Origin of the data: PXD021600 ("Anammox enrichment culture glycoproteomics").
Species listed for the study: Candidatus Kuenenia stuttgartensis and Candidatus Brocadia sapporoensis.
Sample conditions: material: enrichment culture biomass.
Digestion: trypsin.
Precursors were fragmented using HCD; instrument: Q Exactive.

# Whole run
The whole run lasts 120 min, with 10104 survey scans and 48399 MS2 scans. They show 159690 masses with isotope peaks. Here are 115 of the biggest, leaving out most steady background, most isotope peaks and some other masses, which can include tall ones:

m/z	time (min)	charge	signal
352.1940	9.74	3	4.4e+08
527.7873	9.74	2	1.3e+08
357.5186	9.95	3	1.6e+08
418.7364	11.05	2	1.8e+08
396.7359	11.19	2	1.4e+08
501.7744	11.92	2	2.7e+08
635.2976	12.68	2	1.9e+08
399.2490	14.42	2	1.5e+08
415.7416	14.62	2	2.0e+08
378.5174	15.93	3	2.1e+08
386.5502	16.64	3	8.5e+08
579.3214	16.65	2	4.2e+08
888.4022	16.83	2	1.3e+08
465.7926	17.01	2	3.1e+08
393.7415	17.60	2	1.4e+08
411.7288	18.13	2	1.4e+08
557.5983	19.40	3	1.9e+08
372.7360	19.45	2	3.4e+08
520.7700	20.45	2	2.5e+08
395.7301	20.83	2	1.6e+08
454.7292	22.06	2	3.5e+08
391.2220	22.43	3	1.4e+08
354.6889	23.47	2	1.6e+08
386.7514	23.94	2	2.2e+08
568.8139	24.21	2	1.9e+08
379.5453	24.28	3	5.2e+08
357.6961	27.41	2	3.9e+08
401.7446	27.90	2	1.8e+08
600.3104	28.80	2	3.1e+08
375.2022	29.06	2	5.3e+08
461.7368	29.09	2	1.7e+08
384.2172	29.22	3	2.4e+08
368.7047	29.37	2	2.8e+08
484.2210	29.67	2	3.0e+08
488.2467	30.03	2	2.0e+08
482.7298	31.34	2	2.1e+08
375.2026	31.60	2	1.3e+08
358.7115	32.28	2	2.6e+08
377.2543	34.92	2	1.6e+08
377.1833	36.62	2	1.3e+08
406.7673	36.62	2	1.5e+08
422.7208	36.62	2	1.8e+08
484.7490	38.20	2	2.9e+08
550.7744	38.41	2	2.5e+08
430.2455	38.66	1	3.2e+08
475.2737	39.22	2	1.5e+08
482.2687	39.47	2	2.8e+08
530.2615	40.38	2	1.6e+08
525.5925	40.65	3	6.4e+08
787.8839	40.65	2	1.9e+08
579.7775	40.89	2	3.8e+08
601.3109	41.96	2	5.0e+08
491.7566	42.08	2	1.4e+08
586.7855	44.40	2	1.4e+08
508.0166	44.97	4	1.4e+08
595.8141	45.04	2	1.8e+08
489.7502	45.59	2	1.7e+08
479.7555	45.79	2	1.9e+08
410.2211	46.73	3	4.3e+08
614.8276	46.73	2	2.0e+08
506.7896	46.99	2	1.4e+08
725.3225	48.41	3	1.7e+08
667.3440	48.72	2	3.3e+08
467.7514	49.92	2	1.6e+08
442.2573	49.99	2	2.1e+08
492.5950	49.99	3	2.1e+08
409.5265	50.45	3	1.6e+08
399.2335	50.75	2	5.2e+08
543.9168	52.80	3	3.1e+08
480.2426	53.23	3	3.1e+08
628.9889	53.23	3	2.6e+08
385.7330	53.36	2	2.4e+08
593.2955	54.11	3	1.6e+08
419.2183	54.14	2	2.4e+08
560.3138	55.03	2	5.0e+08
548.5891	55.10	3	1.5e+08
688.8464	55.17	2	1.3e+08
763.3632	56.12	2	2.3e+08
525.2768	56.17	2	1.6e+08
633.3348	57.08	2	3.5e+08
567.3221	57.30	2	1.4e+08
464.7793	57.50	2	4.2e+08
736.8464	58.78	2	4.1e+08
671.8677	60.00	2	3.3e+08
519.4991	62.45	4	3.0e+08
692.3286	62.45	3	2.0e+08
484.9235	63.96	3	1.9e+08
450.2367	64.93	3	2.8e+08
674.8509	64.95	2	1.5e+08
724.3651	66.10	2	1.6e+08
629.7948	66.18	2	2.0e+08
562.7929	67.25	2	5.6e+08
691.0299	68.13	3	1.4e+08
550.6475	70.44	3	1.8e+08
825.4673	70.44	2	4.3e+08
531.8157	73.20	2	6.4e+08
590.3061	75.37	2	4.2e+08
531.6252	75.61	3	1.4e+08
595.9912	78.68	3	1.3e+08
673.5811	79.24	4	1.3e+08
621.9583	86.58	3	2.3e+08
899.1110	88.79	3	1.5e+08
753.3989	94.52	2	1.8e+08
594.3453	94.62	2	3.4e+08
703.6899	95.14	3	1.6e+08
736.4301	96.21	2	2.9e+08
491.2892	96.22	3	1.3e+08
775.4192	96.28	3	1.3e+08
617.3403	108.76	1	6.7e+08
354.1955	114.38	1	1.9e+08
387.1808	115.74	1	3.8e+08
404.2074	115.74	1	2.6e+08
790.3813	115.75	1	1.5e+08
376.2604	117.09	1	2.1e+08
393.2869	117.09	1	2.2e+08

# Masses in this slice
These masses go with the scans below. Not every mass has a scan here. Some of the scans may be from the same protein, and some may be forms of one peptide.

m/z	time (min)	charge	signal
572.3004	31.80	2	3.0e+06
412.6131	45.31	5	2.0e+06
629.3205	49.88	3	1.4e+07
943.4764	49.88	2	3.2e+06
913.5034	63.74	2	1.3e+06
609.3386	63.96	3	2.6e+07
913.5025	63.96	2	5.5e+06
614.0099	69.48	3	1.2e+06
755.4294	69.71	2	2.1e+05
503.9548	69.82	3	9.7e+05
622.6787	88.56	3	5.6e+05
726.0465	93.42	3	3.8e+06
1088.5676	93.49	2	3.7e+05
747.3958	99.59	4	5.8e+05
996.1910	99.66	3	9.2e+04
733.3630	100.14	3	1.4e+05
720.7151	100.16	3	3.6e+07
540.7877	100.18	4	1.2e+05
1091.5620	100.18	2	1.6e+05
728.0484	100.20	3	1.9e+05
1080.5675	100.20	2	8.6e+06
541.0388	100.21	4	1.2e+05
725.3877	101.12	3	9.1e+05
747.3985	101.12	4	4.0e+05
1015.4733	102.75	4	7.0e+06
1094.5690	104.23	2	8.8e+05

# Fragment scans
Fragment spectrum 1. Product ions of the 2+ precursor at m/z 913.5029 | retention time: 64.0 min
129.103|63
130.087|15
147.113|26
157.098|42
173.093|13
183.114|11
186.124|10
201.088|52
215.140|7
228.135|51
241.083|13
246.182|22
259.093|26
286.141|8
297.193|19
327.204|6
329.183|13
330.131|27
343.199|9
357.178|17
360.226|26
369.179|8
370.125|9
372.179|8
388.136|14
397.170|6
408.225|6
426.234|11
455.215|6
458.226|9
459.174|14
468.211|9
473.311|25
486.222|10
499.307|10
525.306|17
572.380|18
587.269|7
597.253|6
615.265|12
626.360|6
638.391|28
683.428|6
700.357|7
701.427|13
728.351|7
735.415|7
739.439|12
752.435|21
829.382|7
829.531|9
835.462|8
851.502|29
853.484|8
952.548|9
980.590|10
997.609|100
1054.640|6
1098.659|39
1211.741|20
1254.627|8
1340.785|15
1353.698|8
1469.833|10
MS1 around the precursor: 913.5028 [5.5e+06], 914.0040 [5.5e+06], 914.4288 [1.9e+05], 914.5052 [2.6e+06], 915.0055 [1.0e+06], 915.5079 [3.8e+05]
Fragment assignments: 129.10 a2 | 130.09 y1-NH3 | 147.11 y1 | 157.10 b2 | 173.09 internal-AE-CO | 201.09 internal-AE | 215.14 internal-LT | 228.14 b3 | 241.08 internal-EE-H2O | 246.18 y2 | 259.09 internal-EE | 297.19 internal-PAK | 327.20 internal-VLN | 329.18 a4 | 330.13 internal-AEE | 343.20 y3-NH3 | 357.18 b4 | 360.23 y3 | 370.13 internal-EEE-H2O | 372.18 internal-EEL | 388.14 internal-EEE | 426.23 internal-PAKE | 458.23 a5 | 459.17 internal-AEEE | 468.21 b5-H2O | 473.31 y4 | 486.22 b5 | 499.31 y9 2+ | 525.31 internal-PAKEV | 572.38 y5 | 587.27 a6 | 597.25 b6-H2O | 615.27 b6 | 638.39 internal-PAKEVL | 700.36 a7 | 701.43 y6 | 728.35 b7 | 735.42 y13 2+ | 835.46 y15 2+ | 980.59 y9-NH3 | 997.61 y9 | 1098.66 y10 | 1211.74 y11 | 1254.63 b12 | 1340.79 y12 | 1353.70 b13 | 1469.83 y13
Candidates, best first:
  GVAEEELTPAKEVLNVK: almost certain

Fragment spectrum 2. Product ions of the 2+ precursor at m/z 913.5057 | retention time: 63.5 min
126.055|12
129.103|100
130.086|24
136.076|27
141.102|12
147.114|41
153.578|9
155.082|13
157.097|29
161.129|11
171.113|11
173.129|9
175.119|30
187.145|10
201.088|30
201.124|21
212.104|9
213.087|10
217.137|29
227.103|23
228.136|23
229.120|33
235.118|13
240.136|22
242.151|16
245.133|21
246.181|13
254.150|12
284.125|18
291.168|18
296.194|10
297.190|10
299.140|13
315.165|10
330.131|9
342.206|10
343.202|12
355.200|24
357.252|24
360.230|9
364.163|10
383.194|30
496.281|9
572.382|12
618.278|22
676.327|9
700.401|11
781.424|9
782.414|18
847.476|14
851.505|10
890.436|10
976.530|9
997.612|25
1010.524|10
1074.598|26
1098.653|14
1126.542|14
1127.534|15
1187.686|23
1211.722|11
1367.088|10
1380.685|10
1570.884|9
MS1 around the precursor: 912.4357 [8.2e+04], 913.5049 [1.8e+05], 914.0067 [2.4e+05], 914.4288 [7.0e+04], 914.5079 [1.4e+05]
Same precursor as scan 1 and at about the same time. Recurring here: scan 1's b3, y1, y2, y3, y5, y9, y10 and y11.
Fragment assignments: 129.10 a2 | 130.09 y1-NH3 | 147.11 y1 | 157.10 b2 | 228.14 b3 | 246.18 y2 | 330.13 internal-AEE | 342.21 internal-EVL | 343.20 y3-NH3 | 360.23 y3 | 572.38 y5 | 782.41 b15-NH3 2+ | 997.61 y9 | 1098.65 y10 | 1211.72 y11
Candidates, best first:
  GVAEEELTPAKEVLNVK: almost certain

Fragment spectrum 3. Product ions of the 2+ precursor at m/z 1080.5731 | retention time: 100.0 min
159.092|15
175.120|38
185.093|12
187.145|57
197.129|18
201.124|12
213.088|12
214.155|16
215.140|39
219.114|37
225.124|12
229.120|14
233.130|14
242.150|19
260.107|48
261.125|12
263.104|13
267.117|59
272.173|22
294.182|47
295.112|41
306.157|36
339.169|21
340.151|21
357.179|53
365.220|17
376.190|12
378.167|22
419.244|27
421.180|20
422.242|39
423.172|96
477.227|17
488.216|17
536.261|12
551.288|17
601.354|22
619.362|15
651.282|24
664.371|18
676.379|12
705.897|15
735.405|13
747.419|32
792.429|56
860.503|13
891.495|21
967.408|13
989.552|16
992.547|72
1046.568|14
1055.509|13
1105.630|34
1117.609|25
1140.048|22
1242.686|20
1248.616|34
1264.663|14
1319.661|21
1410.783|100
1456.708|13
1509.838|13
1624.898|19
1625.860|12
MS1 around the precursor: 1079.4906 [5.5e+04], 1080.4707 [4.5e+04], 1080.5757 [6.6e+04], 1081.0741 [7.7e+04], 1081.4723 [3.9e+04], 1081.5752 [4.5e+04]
Fragment assignments: 187.15 internal-IT-CO | 197.13 internal-VP | 201.12 internal-TV | 214.16 internal-QI-CO | 215.14 internal-IT | 219.11 internal-AF | 229.12 internal-ID | 242.15 internal-QI | 260.11 internal-MQ | 267.12 a2 | 294.18 y2 | 295.11 b2 | 306.16 internal-PAH | 357.18 internal-QID | 365.22 y3 | 419.24 internal-PAHI | 422.24 y4 | 423.17 b3 | 488.22 internal-MQID | 536.26 b4 | 551.29 y5 | 619.36 internal-PAHITV | 651.28 b5 | 664.37 y6 | 705.90 y14 2+ | 735.41 y7 | 792.43 y8 | 891.50 y9 | 992.55 y10 | 1055.51 b9 | 1105.63 y11 | 1242.69 y12 | 1410.78 y14 | 1509.84 y15 | 1624.90 y16
Candidates, best first:
  YMQIDVPAHITVGALEGAFK: highly likely

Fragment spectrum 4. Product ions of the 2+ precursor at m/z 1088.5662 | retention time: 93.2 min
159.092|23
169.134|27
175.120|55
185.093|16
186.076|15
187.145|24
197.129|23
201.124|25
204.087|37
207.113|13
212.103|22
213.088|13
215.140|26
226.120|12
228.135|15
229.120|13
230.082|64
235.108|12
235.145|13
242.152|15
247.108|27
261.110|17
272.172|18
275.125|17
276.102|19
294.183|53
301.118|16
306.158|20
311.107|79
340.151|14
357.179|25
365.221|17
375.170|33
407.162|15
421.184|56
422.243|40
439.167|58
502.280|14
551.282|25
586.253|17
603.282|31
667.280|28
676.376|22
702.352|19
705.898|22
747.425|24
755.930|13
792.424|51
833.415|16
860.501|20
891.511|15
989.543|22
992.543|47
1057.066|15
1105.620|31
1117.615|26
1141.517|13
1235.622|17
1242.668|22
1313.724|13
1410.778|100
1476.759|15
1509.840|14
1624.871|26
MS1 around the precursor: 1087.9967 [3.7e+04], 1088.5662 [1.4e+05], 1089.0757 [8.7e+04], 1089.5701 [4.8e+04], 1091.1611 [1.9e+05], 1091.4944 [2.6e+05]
Against scan 3, the neutral mass is about 15.99 Da heavier. Shared peaks include scan 3's y9, y10, y11, y12, y14, y14 2+, y15 and y16. Moved by the same mass: that scan's b2 to 311.11, b3 to 439.17, b5 to 667.28.
Fragment assignments: 228.14 internal-VGA | 242.15 internal-GAL | 247.11 b2-CH4SO | 294.18 y2 | 306.16 internal-PAH | 311.11 b2 | 357.18 internal-QID | 365.22 y3 | 375.17 b3-CH4SO | 422.24 y4 | 439.17 b3 | 551.28 y5 | 603.28 b5-CH4SO | 667.28 b5 | 702.35 b6-CH4SO | 705.90 y14 2+ | 792.42 y8 | 891.51 y9 | 992.54 y10 | 1105.62 y11 | 1242.67 y12 | 1313.72 y13 | 1410.78 y14 | 1509.84 y15 | 1624.87 y16
Candidates, best first:
  YM(+15.99)QIDVPAHITVGALEGAFK: almost certain

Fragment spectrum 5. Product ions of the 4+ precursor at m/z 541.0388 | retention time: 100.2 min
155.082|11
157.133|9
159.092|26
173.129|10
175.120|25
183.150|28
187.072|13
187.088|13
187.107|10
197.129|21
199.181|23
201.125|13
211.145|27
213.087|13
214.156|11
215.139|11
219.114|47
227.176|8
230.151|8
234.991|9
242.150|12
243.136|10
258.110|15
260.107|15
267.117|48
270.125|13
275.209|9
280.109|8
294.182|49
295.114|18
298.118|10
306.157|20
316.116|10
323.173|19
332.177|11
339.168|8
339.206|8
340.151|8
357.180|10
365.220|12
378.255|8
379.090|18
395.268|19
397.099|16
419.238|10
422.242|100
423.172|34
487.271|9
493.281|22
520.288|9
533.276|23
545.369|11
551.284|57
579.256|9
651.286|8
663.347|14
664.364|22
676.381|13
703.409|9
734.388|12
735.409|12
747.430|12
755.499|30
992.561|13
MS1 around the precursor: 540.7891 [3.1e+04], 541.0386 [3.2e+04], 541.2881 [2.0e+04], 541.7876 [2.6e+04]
Fragment assignments: 242.15 internal-GAL | 258.11 internal-EGA | 267.12 a2 | 294.18 y2 | 295.11 b2 | 306.16 internal-PAH | 357.18 internal-QID | 365.22 y3 | 422.24 y4 | 423.17 b3 | 520.29 internal-PAHIT | 533.28 y5-H2O | 551.28 y5 | 651.29 b5 | 664.36 y6 | 735.41 y7 | 992.56 y10
Candidates, best first:
  YMQIDVPAHITVGALEGAFK as its M+1 isotope: almost certain

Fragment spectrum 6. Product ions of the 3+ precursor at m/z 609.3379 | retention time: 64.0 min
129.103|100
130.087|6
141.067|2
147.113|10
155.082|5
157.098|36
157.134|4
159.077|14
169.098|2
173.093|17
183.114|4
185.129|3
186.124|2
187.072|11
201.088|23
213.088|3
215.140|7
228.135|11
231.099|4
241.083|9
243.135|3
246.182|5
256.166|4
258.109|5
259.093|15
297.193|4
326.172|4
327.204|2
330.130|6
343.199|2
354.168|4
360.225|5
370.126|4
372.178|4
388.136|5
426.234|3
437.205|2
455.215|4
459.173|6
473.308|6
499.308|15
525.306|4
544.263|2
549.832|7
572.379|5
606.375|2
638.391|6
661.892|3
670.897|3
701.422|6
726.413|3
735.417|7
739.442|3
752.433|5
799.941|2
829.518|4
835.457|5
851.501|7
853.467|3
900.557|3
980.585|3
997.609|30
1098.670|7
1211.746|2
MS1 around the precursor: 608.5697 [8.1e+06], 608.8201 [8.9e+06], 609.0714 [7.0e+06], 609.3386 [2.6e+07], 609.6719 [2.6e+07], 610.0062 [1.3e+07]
Same neutral mass as scan 1, at another charge and at about the same time. Recurring here: that scan's y4, y5, y6, y9, y9 2+, y11, y13 2+ and y15 2+.
Fragment assignments: 129.10 a2 | 130.09 y1-NH3 | 147.11 y1 | 157.10 b2 | 169.10 internal-PA | 173.09 internal-AE-CO | 201.09 internal-AE | 215.14 internal-LT | 228.14 b3 | 231.10 internal-EE-CO | 241.08 internal-EE-H2O | 243.14 internal-EL | 246.18 y2 | 259.09 internal-EE | 297.19 internal-PAK | 327.20 internal-VLN | 330.13 internal-AEE | 343.20 y3-NH3 | 354.17 internal-EEL-H2O | 360.23 y3 | 370.13 internal-EEE-H2O | 372.18 internal-EEL | 388.14 internal-EEE | 426.23 internal-PAKE | 459.17 internal-AEEE | 473.31 y4 | 499.31 y9 2+ | 525.31 internal-PAKEV | 549.83 y10 2+ | 572.38 y5 | 606.38 y11 2+ | 638.39 internal-PAKEVL | 661.89 y12-H2O 2+ | 670.90 y12 2+ | 701.42 y6 | 726.41 y13-H2O 2+ | 735.42 y13 2+ | 799.94 y14 2+ | 829.52 y7 | 835.46 y15 2+ | 900.56 y8 | 980.59 y9-NH3 | 997.61 y9 | 1211.75 y11
Candidates, best first:
  GVAEEELTPAKEVLNVK: almost certain

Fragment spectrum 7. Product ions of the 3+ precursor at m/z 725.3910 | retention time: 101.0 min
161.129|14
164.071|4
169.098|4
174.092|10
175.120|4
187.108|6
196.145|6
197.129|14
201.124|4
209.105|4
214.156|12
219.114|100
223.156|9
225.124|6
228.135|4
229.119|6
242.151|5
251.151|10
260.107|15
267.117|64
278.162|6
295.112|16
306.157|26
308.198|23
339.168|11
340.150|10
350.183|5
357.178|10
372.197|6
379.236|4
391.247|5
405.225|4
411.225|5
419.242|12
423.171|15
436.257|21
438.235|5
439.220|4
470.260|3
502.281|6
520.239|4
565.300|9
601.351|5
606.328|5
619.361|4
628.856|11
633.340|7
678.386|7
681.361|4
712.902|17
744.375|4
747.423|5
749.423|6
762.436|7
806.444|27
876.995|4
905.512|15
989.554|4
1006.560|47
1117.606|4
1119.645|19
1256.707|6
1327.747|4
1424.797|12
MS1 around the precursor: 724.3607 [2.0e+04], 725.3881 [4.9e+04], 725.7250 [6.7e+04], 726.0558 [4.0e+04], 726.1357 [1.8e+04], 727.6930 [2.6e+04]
Fragment assignments: -
Candidates, best first: unknown

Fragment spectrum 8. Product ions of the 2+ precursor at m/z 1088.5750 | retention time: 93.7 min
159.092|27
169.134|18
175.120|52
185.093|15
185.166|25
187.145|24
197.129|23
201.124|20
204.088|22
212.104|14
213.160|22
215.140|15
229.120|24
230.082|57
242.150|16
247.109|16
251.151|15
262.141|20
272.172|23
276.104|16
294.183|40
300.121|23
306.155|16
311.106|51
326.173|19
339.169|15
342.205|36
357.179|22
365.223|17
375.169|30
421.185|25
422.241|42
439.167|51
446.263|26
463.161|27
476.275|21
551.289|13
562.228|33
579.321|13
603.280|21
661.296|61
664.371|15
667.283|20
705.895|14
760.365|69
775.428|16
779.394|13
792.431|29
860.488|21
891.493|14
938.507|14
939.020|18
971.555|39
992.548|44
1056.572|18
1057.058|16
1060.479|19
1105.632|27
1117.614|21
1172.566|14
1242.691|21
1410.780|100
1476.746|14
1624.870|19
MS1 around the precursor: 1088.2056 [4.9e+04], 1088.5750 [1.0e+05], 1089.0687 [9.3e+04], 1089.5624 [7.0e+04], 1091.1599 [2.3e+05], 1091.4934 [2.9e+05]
The same precursor as scan 4 and at about the same time. The peaks in common include that scan's y8, y9, y10, y11, y12, y14, y14 2+ and y16.
Fragment assignments: 242.15 internal-GAL | 247.11 b2-CH4SO | 294.18 y2 | 311.11 b2 | 357.18 internal-QID | 365.22 y3 | 375.17 b3-CH4SO | 422.24 y4 | 439.17 b3 | 551.29 y5 | 603.28 b5-CH4SO | 664.37 y6 | 667.28 b5 | 705.90 y14 2+ | 792.43 y8 | 860.49 y17-H2O 2+ | 891.49 y9 | 992.55 y10 | 1056.57 precursor-CH4SO 2+ | 1105.63 y11 | 1242.69 y12 | 1410.78 y14 | 1624.87 y16
Candidates, best first:
  YM(+15.99)QIDVPAHITVGALEGAFK: highly likely

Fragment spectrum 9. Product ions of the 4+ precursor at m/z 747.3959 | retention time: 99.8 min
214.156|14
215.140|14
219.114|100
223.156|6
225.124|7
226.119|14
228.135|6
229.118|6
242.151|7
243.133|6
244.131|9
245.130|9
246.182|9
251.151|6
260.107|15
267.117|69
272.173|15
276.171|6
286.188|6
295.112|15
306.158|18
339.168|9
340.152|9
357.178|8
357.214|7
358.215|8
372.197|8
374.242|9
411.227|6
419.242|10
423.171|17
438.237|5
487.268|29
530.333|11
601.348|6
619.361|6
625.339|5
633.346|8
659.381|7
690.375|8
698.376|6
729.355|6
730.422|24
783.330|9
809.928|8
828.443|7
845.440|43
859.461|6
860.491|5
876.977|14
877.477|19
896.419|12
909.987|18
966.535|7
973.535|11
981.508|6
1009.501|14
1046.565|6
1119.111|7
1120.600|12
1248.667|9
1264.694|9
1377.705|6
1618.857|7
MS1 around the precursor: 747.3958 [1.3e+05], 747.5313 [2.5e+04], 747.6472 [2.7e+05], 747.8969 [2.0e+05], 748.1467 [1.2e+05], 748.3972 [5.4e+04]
Against scan 3, this peptide measures about 826.42 Da heavier. Shared peaks include scan 3's b2 and b3. Moved by the same mass, divided by the ion's charge: scan 3's y2 to 1120.60 (y10 here), y4 to 1248.67 (y12 here), y5 to 1377.71 (y13 here), y8 to 1618.86 (y16 here), y14 2+ to 1119.11 (y22 2+ here).
Fragment assignments: 214.16 internal-QI-CO | 215.14 internal-IT | 219.11 internal-AF | 223.16 internal-HI-CO | 225.12 internal-LE-H2O | 228.14 internal-VQ | 229.12 internal-ID | 242.15 internal-QI | 243.13 internal-LE | 244.13 internal-KN(+0.98) | 246.18 y2 | 251.15 internal-HI | 260.11 internal-MQ | 267.12 a2 | 276.17 internal-FK | 295.11 b2 | 306.16 internal-PAH | 357.18 internal-QID | 357.21 y3-NH3 | 374.24 y3 | 419.24 internal-PAHI | 423.17 b3 | 487.27 y9 2+ | 530.33 y5 | 619.36 internal-PAHITV | 659.38 y6 | 690.38 y20 3+ | 730.42 y7 | 809.93 y16 2+ | 845.44 y8 | 859.46 y17 2+ | 909.99 y18 2+ | 966.54 y19 2+ | 973.54 y9 | 1119.11 y22 2+ | 1120.60 y10 | 1248.67 y12 | 1377.71 y13 | 1618.86 y16
Candidates, best first:
  YMQIDVPAHITVGALEGAFKN(+0.98)AEGVQVK: almost certain

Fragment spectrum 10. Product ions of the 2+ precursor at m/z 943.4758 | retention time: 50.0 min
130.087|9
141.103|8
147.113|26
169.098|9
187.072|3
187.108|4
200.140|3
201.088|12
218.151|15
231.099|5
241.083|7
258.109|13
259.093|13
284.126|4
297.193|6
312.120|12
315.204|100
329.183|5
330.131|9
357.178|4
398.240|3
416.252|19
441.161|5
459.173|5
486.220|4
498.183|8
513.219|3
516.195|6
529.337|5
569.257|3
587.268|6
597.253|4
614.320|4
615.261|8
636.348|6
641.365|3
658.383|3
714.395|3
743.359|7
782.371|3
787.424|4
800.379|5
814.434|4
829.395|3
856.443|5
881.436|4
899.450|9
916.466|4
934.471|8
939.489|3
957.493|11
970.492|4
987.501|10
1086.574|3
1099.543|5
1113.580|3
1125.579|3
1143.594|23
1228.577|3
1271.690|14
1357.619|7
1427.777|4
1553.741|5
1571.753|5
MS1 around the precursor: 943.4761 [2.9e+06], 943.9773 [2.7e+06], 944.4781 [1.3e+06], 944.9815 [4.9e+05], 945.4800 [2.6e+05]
Fragment assignments: 130.09 y1-NH3 | 141.10 internal-PA-CO | 147.11 y1 | 169.10 internal-PA | 187.07 internal-EG | 200.14 y2-H2O | 201.09 internal-EA | 218.15 y2 | 231.10 a2 | 241.08 b2-H2O | 258.11 internal-AEG | 259.09 b2 | 297.19 y3-H2O | 312.12 b3-H2O | 315.20 y3 | 330.13 b3 | 357.18 internal-AEGV | 398.24 y4-H2O | 416.25 y4 | 441.16 b4-H2O | 459.17 b4 | 498.18 b5-H2O | 516.20 b5 | 529.34 y5 | 587.27 a6 | 597.25 b6-H2O | 615.26 b6 | 636.35 y12 2+ | 658.38 y6 | 714.40 y14 2+ | 743.36 b7 | 782.37 b8-H2O | 787.42 y7 | 800.38 b8 | 814.43 y16 2+ | 881.44 b9-H2O | 899.45 b9 | 916.47 y8 | 934.47 precursor-H2O 2+ | 970.49 b10 | 987.50 y9 | 1086.57 y10 | 1125.58 y11-H2O | 1143.59 y11 | 1228.58 b12 | 1271.69 y12 | 1357.62 b13 | 1427.78 y14 | 1553.74 b15-H2O | 1571.75 b15
Candidates, best first:
  EEAEGVKGVAEEELTPAK: almost certain

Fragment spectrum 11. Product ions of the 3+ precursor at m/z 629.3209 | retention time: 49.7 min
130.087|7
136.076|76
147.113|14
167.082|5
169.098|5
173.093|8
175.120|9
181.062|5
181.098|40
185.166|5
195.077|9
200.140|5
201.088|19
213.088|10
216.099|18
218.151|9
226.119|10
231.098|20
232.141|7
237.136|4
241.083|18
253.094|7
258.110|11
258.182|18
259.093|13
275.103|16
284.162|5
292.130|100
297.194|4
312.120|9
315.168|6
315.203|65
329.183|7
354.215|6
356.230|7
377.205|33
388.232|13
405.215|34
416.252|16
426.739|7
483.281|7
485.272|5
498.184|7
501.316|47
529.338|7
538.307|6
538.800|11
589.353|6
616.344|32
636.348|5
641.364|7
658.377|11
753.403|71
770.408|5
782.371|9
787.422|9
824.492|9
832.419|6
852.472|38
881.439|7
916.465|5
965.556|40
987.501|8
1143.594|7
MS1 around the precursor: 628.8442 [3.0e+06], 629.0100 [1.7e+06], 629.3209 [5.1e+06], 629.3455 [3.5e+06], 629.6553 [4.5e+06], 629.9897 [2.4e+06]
Same neutral mass as scan 10, at another charge and at about the same time. Shared peaks include that scan's y4, y5, y6, y7, y8, y9, y11 and y12 2+.
Fragment assignments: 130.09 y1-NH3 | 147.11 y1 | 200.14 y2-H2O | 218.15 y2 | 231.10 a2 | 241.08 b2-H2O | 258.11 internal-AEG | 259.09 b2 | 297.19 y3-H2O | 312.12 b3-H2O | 315.20 y3 | 356.23 internal-KGVA | 416.25 y4 | 498.18 b5-H2O | 529.34 y5 | 636.35 y12 2+ | 658.38 y6 | 782.37 b8-H2O | 787.42 y7 | 881.44 b9-H2O | 916.47 y8 | 987.50 y9 | 1143.59 y11
Candidates, best first:
  EEAEGVKGVAEEELTPAK: almost certain

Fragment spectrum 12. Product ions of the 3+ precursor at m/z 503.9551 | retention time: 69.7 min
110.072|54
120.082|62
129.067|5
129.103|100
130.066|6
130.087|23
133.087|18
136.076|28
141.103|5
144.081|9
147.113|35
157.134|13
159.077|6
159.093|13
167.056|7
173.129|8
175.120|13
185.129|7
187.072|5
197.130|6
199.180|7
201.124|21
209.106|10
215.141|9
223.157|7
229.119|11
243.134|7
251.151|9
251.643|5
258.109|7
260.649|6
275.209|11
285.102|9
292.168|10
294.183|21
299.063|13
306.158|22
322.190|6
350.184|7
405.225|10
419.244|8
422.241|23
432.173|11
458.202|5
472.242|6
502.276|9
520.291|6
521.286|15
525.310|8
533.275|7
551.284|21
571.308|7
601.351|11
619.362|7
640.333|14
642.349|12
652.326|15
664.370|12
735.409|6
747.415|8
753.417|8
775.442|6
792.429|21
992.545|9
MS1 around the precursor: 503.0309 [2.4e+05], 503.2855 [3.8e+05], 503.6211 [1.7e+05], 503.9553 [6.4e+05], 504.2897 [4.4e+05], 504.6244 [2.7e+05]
Against scan 3, the neutral mass is about 650.29 Da lighter. Shared peaks include that scan's y2, y4, y5, y6, y7, y8 and y10. Shifted by that mass: that scan's b9 to 405.23 (b4 here).
Fragment assignments: 110.07 Imm-H | 120.08 Imm-F | 129.10 y1-H2O | 130.09 y1-NH3 | 147.11 y1 | 197.13 b2 | 258.11 internal-EGA | 294.18 y2 | 306.16 internal-PAH | 322.19 internal-AHI | 405.23 b4 | 419.24 internal-PAHI | 422.24 y4 | 520.29 internal-PAHIT | 533.28 y5-H2O | 551.28 y5 | 601.35 b6-H2O | 619.36 b6 | 664.37 y6 | 735.41 y7 | 775.44 b8 | 792.43 y8 | 992.55 y10
Candidates, best first:
  VPAHITVGALEGAFK: almost certain

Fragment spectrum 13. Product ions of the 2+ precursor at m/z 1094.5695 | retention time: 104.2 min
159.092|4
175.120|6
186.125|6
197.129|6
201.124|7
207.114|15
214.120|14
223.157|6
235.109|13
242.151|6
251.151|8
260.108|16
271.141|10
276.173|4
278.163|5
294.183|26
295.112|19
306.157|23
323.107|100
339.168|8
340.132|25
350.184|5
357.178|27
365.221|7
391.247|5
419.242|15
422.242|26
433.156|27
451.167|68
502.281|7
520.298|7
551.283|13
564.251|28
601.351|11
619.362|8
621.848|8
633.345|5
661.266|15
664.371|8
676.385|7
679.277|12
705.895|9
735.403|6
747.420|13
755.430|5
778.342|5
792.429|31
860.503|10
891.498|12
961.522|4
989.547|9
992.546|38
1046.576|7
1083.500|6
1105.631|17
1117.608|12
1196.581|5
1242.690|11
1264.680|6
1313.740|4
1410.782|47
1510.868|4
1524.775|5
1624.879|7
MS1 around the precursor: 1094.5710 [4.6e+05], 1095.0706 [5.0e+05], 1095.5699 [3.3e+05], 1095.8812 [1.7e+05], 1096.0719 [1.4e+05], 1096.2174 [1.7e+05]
Against scan 3, the neutral mass is about 27.99 Da heavier. The peaks in common include scan 3's y8, y9, y10, y11, y12, y14, y14 2+ and y16. Shifted by that mass: that scan's b2 to 323.11, b3 to 451.17, b4 to 564.25, b5 to 679.28, b9 to 1083.50.
Fragment assignments: 197.13 internal-VP | 201.12 internal-TV | 223.16 internal-HI-CO | 242.15 internal-QI | 251.15 internal-HI | 260.11 internal-MQ | 276.17 y2-H2O | 294.18 y2 | 295.11 a2 | 306.16 internal-PAH | 323.11 b2 | 357.18 internal-QID | 365.22 y3 | 419.24 internal-PAHI | 422.24 y4 | 433.16 b3-H2O | 451.17 b3 | 551.28 y5 | 564.25 b4 | 619.36 internal-PAHITV | 621.85 y12 2+ | 661.27 b5-H2O | 664.37 y6 | 679.28 b5 | 705.90 y14 2+ | 735.40 y7 | 755.43 y15 2+ | 778.34 b6 | 792.43 y8 | 891.50 y9 | 992.55 y10 | 1083.50 b9 | 1105.63 y11 | 1196.58 b10 | 1242.69 y12 | 1410.78 y14 | 1624.88 y16
Candidates, best first:
  (+27.99)-YMQIDVPAHITVGALEGAFK: more likely than not

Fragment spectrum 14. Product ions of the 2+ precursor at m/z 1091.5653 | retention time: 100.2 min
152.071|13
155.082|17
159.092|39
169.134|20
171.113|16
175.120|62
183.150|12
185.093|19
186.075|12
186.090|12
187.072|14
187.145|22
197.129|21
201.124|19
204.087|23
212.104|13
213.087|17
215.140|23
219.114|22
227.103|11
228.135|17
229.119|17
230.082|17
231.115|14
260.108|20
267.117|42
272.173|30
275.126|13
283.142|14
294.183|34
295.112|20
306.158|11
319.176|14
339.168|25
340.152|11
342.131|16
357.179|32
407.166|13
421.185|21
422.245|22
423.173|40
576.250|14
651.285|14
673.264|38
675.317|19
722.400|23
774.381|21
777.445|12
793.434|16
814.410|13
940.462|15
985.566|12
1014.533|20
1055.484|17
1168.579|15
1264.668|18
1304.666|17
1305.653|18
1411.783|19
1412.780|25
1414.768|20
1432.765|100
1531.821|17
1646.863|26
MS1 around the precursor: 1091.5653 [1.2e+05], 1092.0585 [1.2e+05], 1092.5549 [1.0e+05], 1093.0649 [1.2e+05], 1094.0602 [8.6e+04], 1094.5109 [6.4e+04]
Against scan 3, this peptide measures about 21.98 Da heavier. The peaks in common include scan 3's b2, b3, b5, y2 and y4. Shifted by that mass: scan 3's y8 to 814.41, y10 to 1014.53, y12 to 1264.67, y14 to 1432.77, y15 to 1531.82.
Fragment assignments: 228.14 internal-VGA | 267.12 a2 | 294.18 y2 | 295.11 b2 | 306.16 internal-PAH | 357.18 internal-QID | 422.25 y4 | 423.17 b3 | 651.29 b5 | 814.41 y8 | 1014.53 y10 | 1055.48 b9 | 1168.58 b10 | 1264.67 y12 | 1414.77 y14-H2O | 1432.77 y14 | 1531.82 y15 | 1646.86 y16
Candidates, best first:
  YMQIDVPAHITVGALEGAFK + a sodium ion in place of a proton (+21.982 Da) (site open): highly likely

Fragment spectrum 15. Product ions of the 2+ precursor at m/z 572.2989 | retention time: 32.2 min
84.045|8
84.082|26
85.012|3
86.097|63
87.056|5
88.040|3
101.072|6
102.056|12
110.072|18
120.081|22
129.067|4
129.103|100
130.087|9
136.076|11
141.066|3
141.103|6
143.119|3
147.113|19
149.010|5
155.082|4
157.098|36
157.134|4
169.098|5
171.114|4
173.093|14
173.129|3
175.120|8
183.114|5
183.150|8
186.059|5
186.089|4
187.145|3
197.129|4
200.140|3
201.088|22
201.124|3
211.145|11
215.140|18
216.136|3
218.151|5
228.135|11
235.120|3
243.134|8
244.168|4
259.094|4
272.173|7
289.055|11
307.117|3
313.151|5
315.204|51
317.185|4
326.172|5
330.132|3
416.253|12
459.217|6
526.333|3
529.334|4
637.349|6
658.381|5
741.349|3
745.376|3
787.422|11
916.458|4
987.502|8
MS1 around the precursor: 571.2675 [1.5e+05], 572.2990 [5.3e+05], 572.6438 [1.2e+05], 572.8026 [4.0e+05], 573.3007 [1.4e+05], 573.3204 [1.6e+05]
Compared with scan 1, the neutral mass is about 682.41 Da lighter. Recurring here: scan 1's b2, b3 and y1. Moved by the same mass: scan 1's y9 to 315.20 (y3 here), y10 to 416.25 (y4 here), y11 to 529.33 (y5 here), y12 to 658.38 (y6 here), y13 to 787.42 (y7 here).
Fragment assignments: 84.05 Imm-E-H2O | 84.08 Imm-K-NH3 | 86.10 Imm-L/I | 102.06 Imm-E | 129.10 a2 | 130.09 y1-NH3 | 141.10 internal-PA-CO | 143.12 internal-VA-CO | 147.11 y1 | 157.10 b2 | 169.10 internal-PA | 171.11 internal-VA | 173.09 internal-AE-CO | 187.15 internal-LT-CO | 197.13 internal-LT-H2O | 200.14 a3 | 201.09 internal-AE | 201.12 y2-NH3 | 215.14 internal-LT | 218.15 y2 | 228.14 b3 | 243.13 internal-EL | 259.09 internal-EE | 315.20 y3 | 330.13 internal-AEE | 416.25 y4 | 529.33 y5 | 658.38 y6 | 787.42 y7 | 916.46 y8 | 987.50 y9
Candidates, best first:
  GVAEEELTPAK: almost certain

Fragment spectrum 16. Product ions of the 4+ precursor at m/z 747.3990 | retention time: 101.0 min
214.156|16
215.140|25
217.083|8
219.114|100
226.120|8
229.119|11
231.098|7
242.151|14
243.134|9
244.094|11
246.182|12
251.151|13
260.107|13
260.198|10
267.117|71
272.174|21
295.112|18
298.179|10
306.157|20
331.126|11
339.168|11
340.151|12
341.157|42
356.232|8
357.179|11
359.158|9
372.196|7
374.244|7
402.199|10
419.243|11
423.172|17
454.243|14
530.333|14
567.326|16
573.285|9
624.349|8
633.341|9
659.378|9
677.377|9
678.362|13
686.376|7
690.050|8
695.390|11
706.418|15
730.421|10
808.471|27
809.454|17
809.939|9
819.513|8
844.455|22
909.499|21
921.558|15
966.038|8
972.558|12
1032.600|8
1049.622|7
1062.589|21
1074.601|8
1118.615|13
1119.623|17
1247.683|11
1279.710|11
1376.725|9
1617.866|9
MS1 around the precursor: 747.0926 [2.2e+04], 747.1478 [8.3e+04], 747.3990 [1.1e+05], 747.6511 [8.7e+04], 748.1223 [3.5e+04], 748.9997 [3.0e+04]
Fragment assignments: 242.15 internal-GAL | 246.18 y2 | 267.12 a2 | 295.11 b2 | 306.16 internal-PAH | 356.23 y3-H2O | 357.18 internal-QID | 374.24 y3 | 419.24 internal-PAHI | 423.17 b3 | 530.33 y5 | 624.35 y12 2+ | 659.38 y6 | 690.05 y20 3+ | 730.42 y7 | 844.46 y8 | 909.50 y18 2+ | 966.04 y19 2+ | 972.56 y9 | 1118.62 y22 2+ | 1119.62 y10 | 1247.68 y12 | 1376.73 y13 | 1617.87 y16
Candidates, best first:
  YMQIDVPAHITVGALEGAFKNAEGVQVK as its M+1 isotope: almost certain

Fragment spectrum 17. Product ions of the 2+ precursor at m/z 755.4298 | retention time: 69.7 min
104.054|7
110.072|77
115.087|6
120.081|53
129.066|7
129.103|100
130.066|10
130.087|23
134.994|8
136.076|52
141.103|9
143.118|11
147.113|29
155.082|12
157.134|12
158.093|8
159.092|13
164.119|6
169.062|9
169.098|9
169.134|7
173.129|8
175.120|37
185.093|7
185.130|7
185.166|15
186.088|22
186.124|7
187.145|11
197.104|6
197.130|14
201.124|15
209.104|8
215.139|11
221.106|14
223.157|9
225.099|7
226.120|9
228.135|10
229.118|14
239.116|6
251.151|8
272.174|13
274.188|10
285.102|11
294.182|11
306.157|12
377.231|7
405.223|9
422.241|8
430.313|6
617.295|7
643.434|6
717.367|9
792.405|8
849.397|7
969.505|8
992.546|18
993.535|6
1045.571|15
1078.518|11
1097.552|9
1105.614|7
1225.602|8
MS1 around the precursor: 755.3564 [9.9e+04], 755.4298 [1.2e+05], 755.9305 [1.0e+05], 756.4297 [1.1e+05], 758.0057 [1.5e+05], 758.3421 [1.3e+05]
Same neutral mass as scan 12, in a different charge state and at about the same time. The peaks in common include that scan's b2, b4, y1, y2, y4 and y10.
Fragment assignments: 110.07 Imm-H | 120.08 Imm-F | 129.10 y1-H2O | 130.09 y1-NH3 | 147.11 y1 | 169.13 a2 | 197.13 b2 | 228.14 internal-VGA | 294.18 y2 | 306.16 internal-PAH | 377.23 a4 | 405.22 b4 | 422.24 y4 | 992.55 y10 | 1105.61 y11
Candidates, best first:
  VPAHITVGALEGAFK: more likely than not

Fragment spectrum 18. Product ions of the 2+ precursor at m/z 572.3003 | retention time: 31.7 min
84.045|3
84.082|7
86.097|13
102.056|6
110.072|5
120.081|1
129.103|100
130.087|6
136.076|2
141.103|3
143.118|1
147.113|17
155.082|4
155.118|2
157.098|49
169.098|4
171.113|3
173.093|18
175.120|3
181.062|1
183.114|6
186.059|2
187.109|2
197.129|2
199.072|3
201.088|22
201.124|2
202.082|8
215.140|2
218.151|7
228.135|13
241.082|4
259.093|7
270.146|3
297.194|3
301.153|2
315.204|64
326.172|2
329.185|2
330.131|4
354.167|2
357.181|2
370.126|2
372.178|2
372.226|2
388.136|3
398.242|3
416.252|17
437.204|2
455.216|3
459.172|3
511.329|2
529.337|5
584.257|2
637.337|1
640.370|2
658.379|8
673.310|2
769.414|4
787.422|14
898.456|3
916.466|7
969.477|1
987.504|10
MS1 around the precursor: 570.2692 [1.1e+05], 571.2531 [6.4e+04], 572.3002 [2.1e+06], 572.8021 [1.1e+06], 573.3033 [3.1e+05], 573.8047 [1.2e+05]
The same precursor as scan 15 and at about the same time. Shared peaks include scan 15's y2, y3, y4, y5, y6, y7, y8 and y9.
Fragment assignments: 84.05 Imm-E-H2O | 84.08 Imm-K-NH3 | 86.10 Imm-L/I | 102.06 Imm-E | 129.10 a2 | 130.09 y1-NH3 | 141.10 internal-PA-CO | 143.12 internal-VA-CO | 147.11 y1 | 157.10 b2 | 169.10 internal-PA | 171.11 internal-VA | 173.09 internal-AE-CO | 197.13 internal-LT-H2O | 201.09 internal-AE | 201.12 y2-NH3 | 215.14 internal-LT | 218.15 y2 | 228.14 b3 | 241.08 internal-EE-H2O | 259.09 internal-EE | 270.15 internal-TPA | 297.19 y3-H2O | 315.20 y3 | 329.19 a4 | 330.13 internal-AEE | 354.17 internal-EEL-H2O | 357.18 b4 | 370.13 internal-EEE-H2O | 372.18 internal-EEL | 388.14 internal-EEE | 398.24 y4-H2O | 416.25 y4 | 459.17 internal-AEEE | 511.33 y5-H2O | 529.34 y5 | 640.37 y6-H2O | 658.38 y6 | 769.41 y7-H2O | 787.42 y7 | 898.46 y8-H2O | 916.47 y8 | 987.50 y9
Candidates, best first:
  GVAEEELTPAK: almost certain

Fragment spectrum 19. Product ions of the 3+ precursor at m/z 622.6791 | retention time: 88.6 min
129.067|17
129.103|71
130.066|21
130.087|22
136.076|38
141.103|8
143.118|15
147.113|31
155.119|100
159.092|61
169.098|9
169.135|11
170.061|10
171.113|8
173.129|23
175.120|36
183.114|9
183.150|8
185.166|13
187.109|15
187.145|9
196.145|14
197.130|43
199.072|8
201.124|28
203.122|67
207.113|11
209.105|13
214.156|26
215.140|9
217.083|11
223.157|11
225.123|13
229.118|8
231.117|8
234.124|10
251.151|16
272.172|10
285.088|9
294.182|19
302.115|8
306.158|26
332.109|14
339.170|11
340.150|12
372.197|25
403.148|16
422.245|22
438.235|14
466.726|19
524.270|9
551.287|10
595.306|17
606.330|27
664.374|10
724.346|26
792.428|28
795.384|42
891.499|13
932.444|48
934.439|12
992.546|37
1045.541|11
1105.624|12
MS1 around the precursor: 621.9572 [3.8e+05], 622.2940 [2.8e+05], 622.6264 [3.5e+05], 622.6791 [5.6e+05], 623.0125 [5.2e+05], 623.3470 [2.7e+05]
Relative to scan 3, the neutral mass is about 294.12 Da lighter. The peaks in common include scan 3's y2, y4, y5, y6, y8, y9, y10 and y11.
Fragment assignments: 129.10 y1-H2O | 130.09 y1-NH3 | 147.11 y1 | 183.11 y3 2+ | 214.16 a2 | 225.12 b2-NH3 | 294.18 y2 | 306.16 internal-PAH | 339.17 b3-H2O | 340.15 b3-NH3 | 372.20 b7-H2O 2+ | 422.25 y4 | 438.24 b4-H2O | 551.29 y5 | 606.33 b6-H2O | 664.37 y6 | 792.43 y8 | 891.50 y9 | 992.55 y10 | 1105.62 y11
Candidates, best first:
  QIDVPAHITVGALEGAFK: almost certain

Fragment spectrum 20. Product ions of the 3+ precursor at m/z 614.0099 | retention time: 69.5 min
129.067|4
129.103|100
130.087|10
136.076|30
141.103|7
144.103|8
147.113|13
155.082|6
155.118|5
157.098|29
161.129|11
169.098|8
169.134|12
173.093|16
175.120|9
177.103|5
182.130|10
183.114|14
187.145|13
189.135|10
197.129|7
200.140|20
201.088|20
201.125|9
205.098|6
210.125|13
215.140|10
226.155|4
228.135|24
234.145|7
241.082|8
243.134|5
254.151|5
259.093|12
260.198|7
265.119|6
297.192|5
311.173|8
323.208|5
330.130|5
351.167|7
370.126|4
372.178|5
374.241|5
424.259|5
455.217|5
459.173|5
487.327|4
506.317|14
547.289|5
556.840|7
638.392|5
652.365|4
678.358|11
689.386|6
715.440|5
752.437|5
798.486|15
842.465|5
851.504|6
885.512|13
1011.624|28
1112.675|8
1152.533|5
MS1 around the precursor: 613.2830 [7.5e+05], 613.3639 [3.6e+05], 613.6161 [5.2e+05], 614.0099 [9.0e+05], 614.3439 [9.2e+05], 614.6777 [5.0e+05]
Fragment assignments: -
Candidates, best first: unassigned

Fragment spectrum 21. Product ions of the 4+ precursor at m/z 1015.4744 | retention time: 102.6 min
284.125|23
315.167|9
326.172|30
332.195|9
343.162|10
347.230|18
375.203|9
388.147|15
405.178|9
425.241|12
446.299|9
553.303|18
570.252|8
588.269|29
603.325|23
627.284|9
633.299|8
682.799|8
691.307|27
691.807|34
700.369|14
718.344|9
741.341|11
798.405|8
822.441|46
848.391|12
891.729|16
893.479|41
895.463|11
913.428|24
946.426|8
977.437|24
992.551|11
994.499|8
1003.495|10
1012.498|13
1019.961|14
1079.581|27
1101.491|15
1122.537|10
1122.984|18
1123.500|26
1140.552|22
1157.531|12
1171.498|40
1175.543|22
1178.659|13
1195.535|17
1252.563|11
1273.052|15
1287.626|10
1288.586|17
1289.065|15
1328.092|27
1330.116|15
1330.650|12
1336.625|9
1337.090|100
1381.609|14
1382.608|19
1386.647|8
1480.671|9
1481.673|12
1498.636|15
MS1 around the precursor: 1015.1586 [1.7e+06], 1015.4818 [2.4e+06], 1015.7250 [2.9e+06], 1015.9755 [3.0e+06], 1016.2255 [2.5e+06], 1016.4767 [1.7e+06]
Fragment assignments: -
Candidates, best first: unknown

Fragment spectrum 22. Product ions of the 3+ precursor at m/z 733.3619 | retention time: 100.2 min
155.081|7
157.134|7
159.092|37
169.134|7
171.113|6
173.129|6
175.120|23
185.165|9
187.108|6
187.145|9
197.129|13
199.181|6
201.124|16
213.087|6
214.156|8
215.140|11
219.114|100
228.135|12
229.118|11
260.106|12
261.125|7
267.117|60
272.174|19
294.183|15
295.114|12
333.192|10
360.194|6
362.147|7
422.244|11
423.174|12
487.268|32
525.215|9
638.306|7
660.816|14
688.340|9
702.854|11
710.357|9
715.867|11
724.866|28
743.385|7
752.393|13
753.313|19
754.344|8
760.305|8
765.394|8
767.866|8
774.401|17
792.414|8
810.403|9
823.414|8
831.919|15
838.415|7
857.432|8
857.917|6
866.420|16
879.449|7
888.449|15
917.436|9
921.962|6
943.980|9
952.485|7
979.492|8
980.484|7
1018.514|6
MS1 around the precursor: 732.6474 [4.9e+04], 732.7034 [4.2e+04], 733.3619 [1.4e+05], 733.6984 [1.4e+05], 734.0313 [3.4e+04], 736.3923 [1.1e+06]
Fragment assignments: -
Candidates, best first: not identified

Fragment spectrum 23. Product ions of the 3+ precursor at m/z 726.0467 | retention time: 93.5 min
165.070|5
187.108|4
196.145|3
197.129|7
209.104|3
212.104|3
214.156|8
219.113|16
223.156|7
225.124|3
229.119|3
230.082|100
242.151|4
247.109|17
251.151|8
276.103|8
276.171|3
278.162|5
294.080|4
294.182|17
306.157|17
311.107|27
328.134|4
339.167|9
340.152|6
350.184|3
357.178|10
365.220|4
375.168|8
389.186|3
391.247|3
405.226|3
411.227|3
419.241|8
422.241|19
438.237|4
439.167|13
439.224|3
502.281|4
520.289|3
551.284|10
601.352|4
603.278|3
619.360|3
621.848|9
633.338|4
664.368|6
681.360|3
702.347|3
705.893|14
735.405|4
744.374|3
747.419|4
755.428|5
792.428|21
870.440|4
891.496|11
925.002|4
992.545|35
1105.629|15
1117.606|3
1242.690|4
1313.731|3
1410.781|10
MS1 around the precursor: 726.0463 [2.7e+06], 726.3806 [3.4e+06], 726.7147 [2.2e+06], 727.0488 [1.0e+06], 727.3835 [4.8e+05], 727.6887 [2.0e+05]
Same neutral mass as scan 4, at another charge and at about the same time. The peaks in common include that scan's y8, y9, y10, y11, y12, y13, y14 and y14 2+.
Fragment assignments: 197.13 internal-VP | 209.10 internal-AH | 214.16 internal-QI-CO | 219.11 internal-AF | 223.16 internal-HI-CO | 229.12 internal-ID | 242.15 internal-QI | 247.11 b2-CH4SO | 251.15 internal-HI | 276.10 internal-M(+15.99)Q | 276.17 y2-H2O | 294.18 y2 | 306.16 internal-PAH | 311.11 b2 | 357.18 internal-QID | 365.22 y3 | 375.17 b3-CH4SO | 389.19 internal-M(+15.99)QI | 405.23 internal-VPAH | 419.24 internal-PAHI | 422.24 y4 | 439.17 b3 | 520.29 internal-PAHIT | 551.28 y5 | 603.28 b5-CH4SO | 619.36 internal-PAHITV | 621.85 y12 2+ | 664.37 y6 | 702.35 b6-CH4SO | 705.89 y14 2+ | 735.41 y7 | 755.43 y15 2+ | 792.43 y8 | 870.44 b8-CH4SO | 891.50 y9 | 925.00 y18-NH3 2+ | 992.55 y10 | 1105.63 y11 | 1242.69 y12 | 1313.73 y13 | 1410.78 y14
Candidates, best first:
  YM(+15.99)QIDVPAHITVGALEGAFK: almost certain

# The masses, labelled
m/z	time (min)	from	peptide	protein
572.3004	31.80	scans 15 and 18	GVAEEELTPAK	nrxC
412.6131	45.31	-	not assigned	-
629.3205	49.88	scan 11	EEAEGVKGVAEEELTPAK	nrxC
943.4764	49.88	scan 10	EEAEGVKGVAEEELTPAK	nrxC
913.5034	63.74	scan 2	GVAEEELTPAKEVLNVK	nrxC
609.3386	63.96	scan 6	GVAEEELTPAKEVLNVK	nrxC
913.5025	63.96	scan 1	GVAEEELTPAKEVLNVK	nrxC
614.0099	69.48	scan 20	not assigned	-
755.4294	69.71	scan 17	VPAHITVGALEGAFK (uncertain)	nrxC, if the peptide is right
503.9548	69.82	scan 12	VPAHITVGALEGAFK	nrxC
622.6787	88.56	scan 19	QIDVPAHITVGALEGAFK	nrxC
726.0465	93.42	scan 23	YM(+15.99)QIDVPAHITVGALEGAFK	nrxC
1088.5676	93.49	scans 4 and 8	YM(+15.99)QIDVPAHITVGALEGAFK	nrxC
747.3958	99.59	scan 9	YMQIDVPAHITVGALEGAFKN(+0.98)AEGVQVK	nrxC
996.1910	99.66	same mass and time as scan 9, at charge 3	YMQIDVPAHITVGALEGAFKN(+0.98)AEGVQVK	nrxC
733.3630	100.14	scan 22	not assigned	-
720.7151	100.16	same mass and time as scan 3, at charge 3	YMQIDVPAHITVGALEGAFK	nrxC
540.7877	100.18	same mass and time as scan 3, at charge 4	YMQIDVPAHITVGALEGAFK	nrxC
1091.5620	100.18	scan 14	YMQIDVPAHITVGALEGAFK, carrying a sodium ion in place of a proton (+21.982 Da) at an undetermined site	nrxC
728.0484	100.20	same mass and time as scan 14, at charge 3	YMQIDVPAHITVGALEGAFK with a sodium ion in place of a proton (+21.982 Da); the site is not settled	nrxC
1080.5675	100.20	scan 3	YMQIDVPAHITVGALEGAFK	nrxC
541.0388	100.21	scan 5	YMQIDVPAHITVGALEGAFK as its M+1 isotope	nrxC
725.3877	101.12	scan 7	not assigned	-
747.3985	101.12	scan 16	YMQIDVPAHITVGALEGAFKNAEGVQVK as its M+1 isotope	nrxC
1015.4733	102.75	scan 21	not assigned	-
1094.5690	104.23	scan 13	(+27.99)-YMQIDVPAHITVGALEGAFK (uncertain)	nrxC, if the peptide is right

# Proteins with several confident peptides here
- Scans 1, 2, 3, 4, 5, 6, 8, 9, 10, 11, 12, 14, 15, 16, 18, 19 and 23: 7 peptides of Nitrite oxidoreductase subunit C (nrxC, Q1PZD4, Kuenenia stuttgartiensis). These scans cover residues 29-80 of its 322 residues. Scans 13 and 17 may belong here too.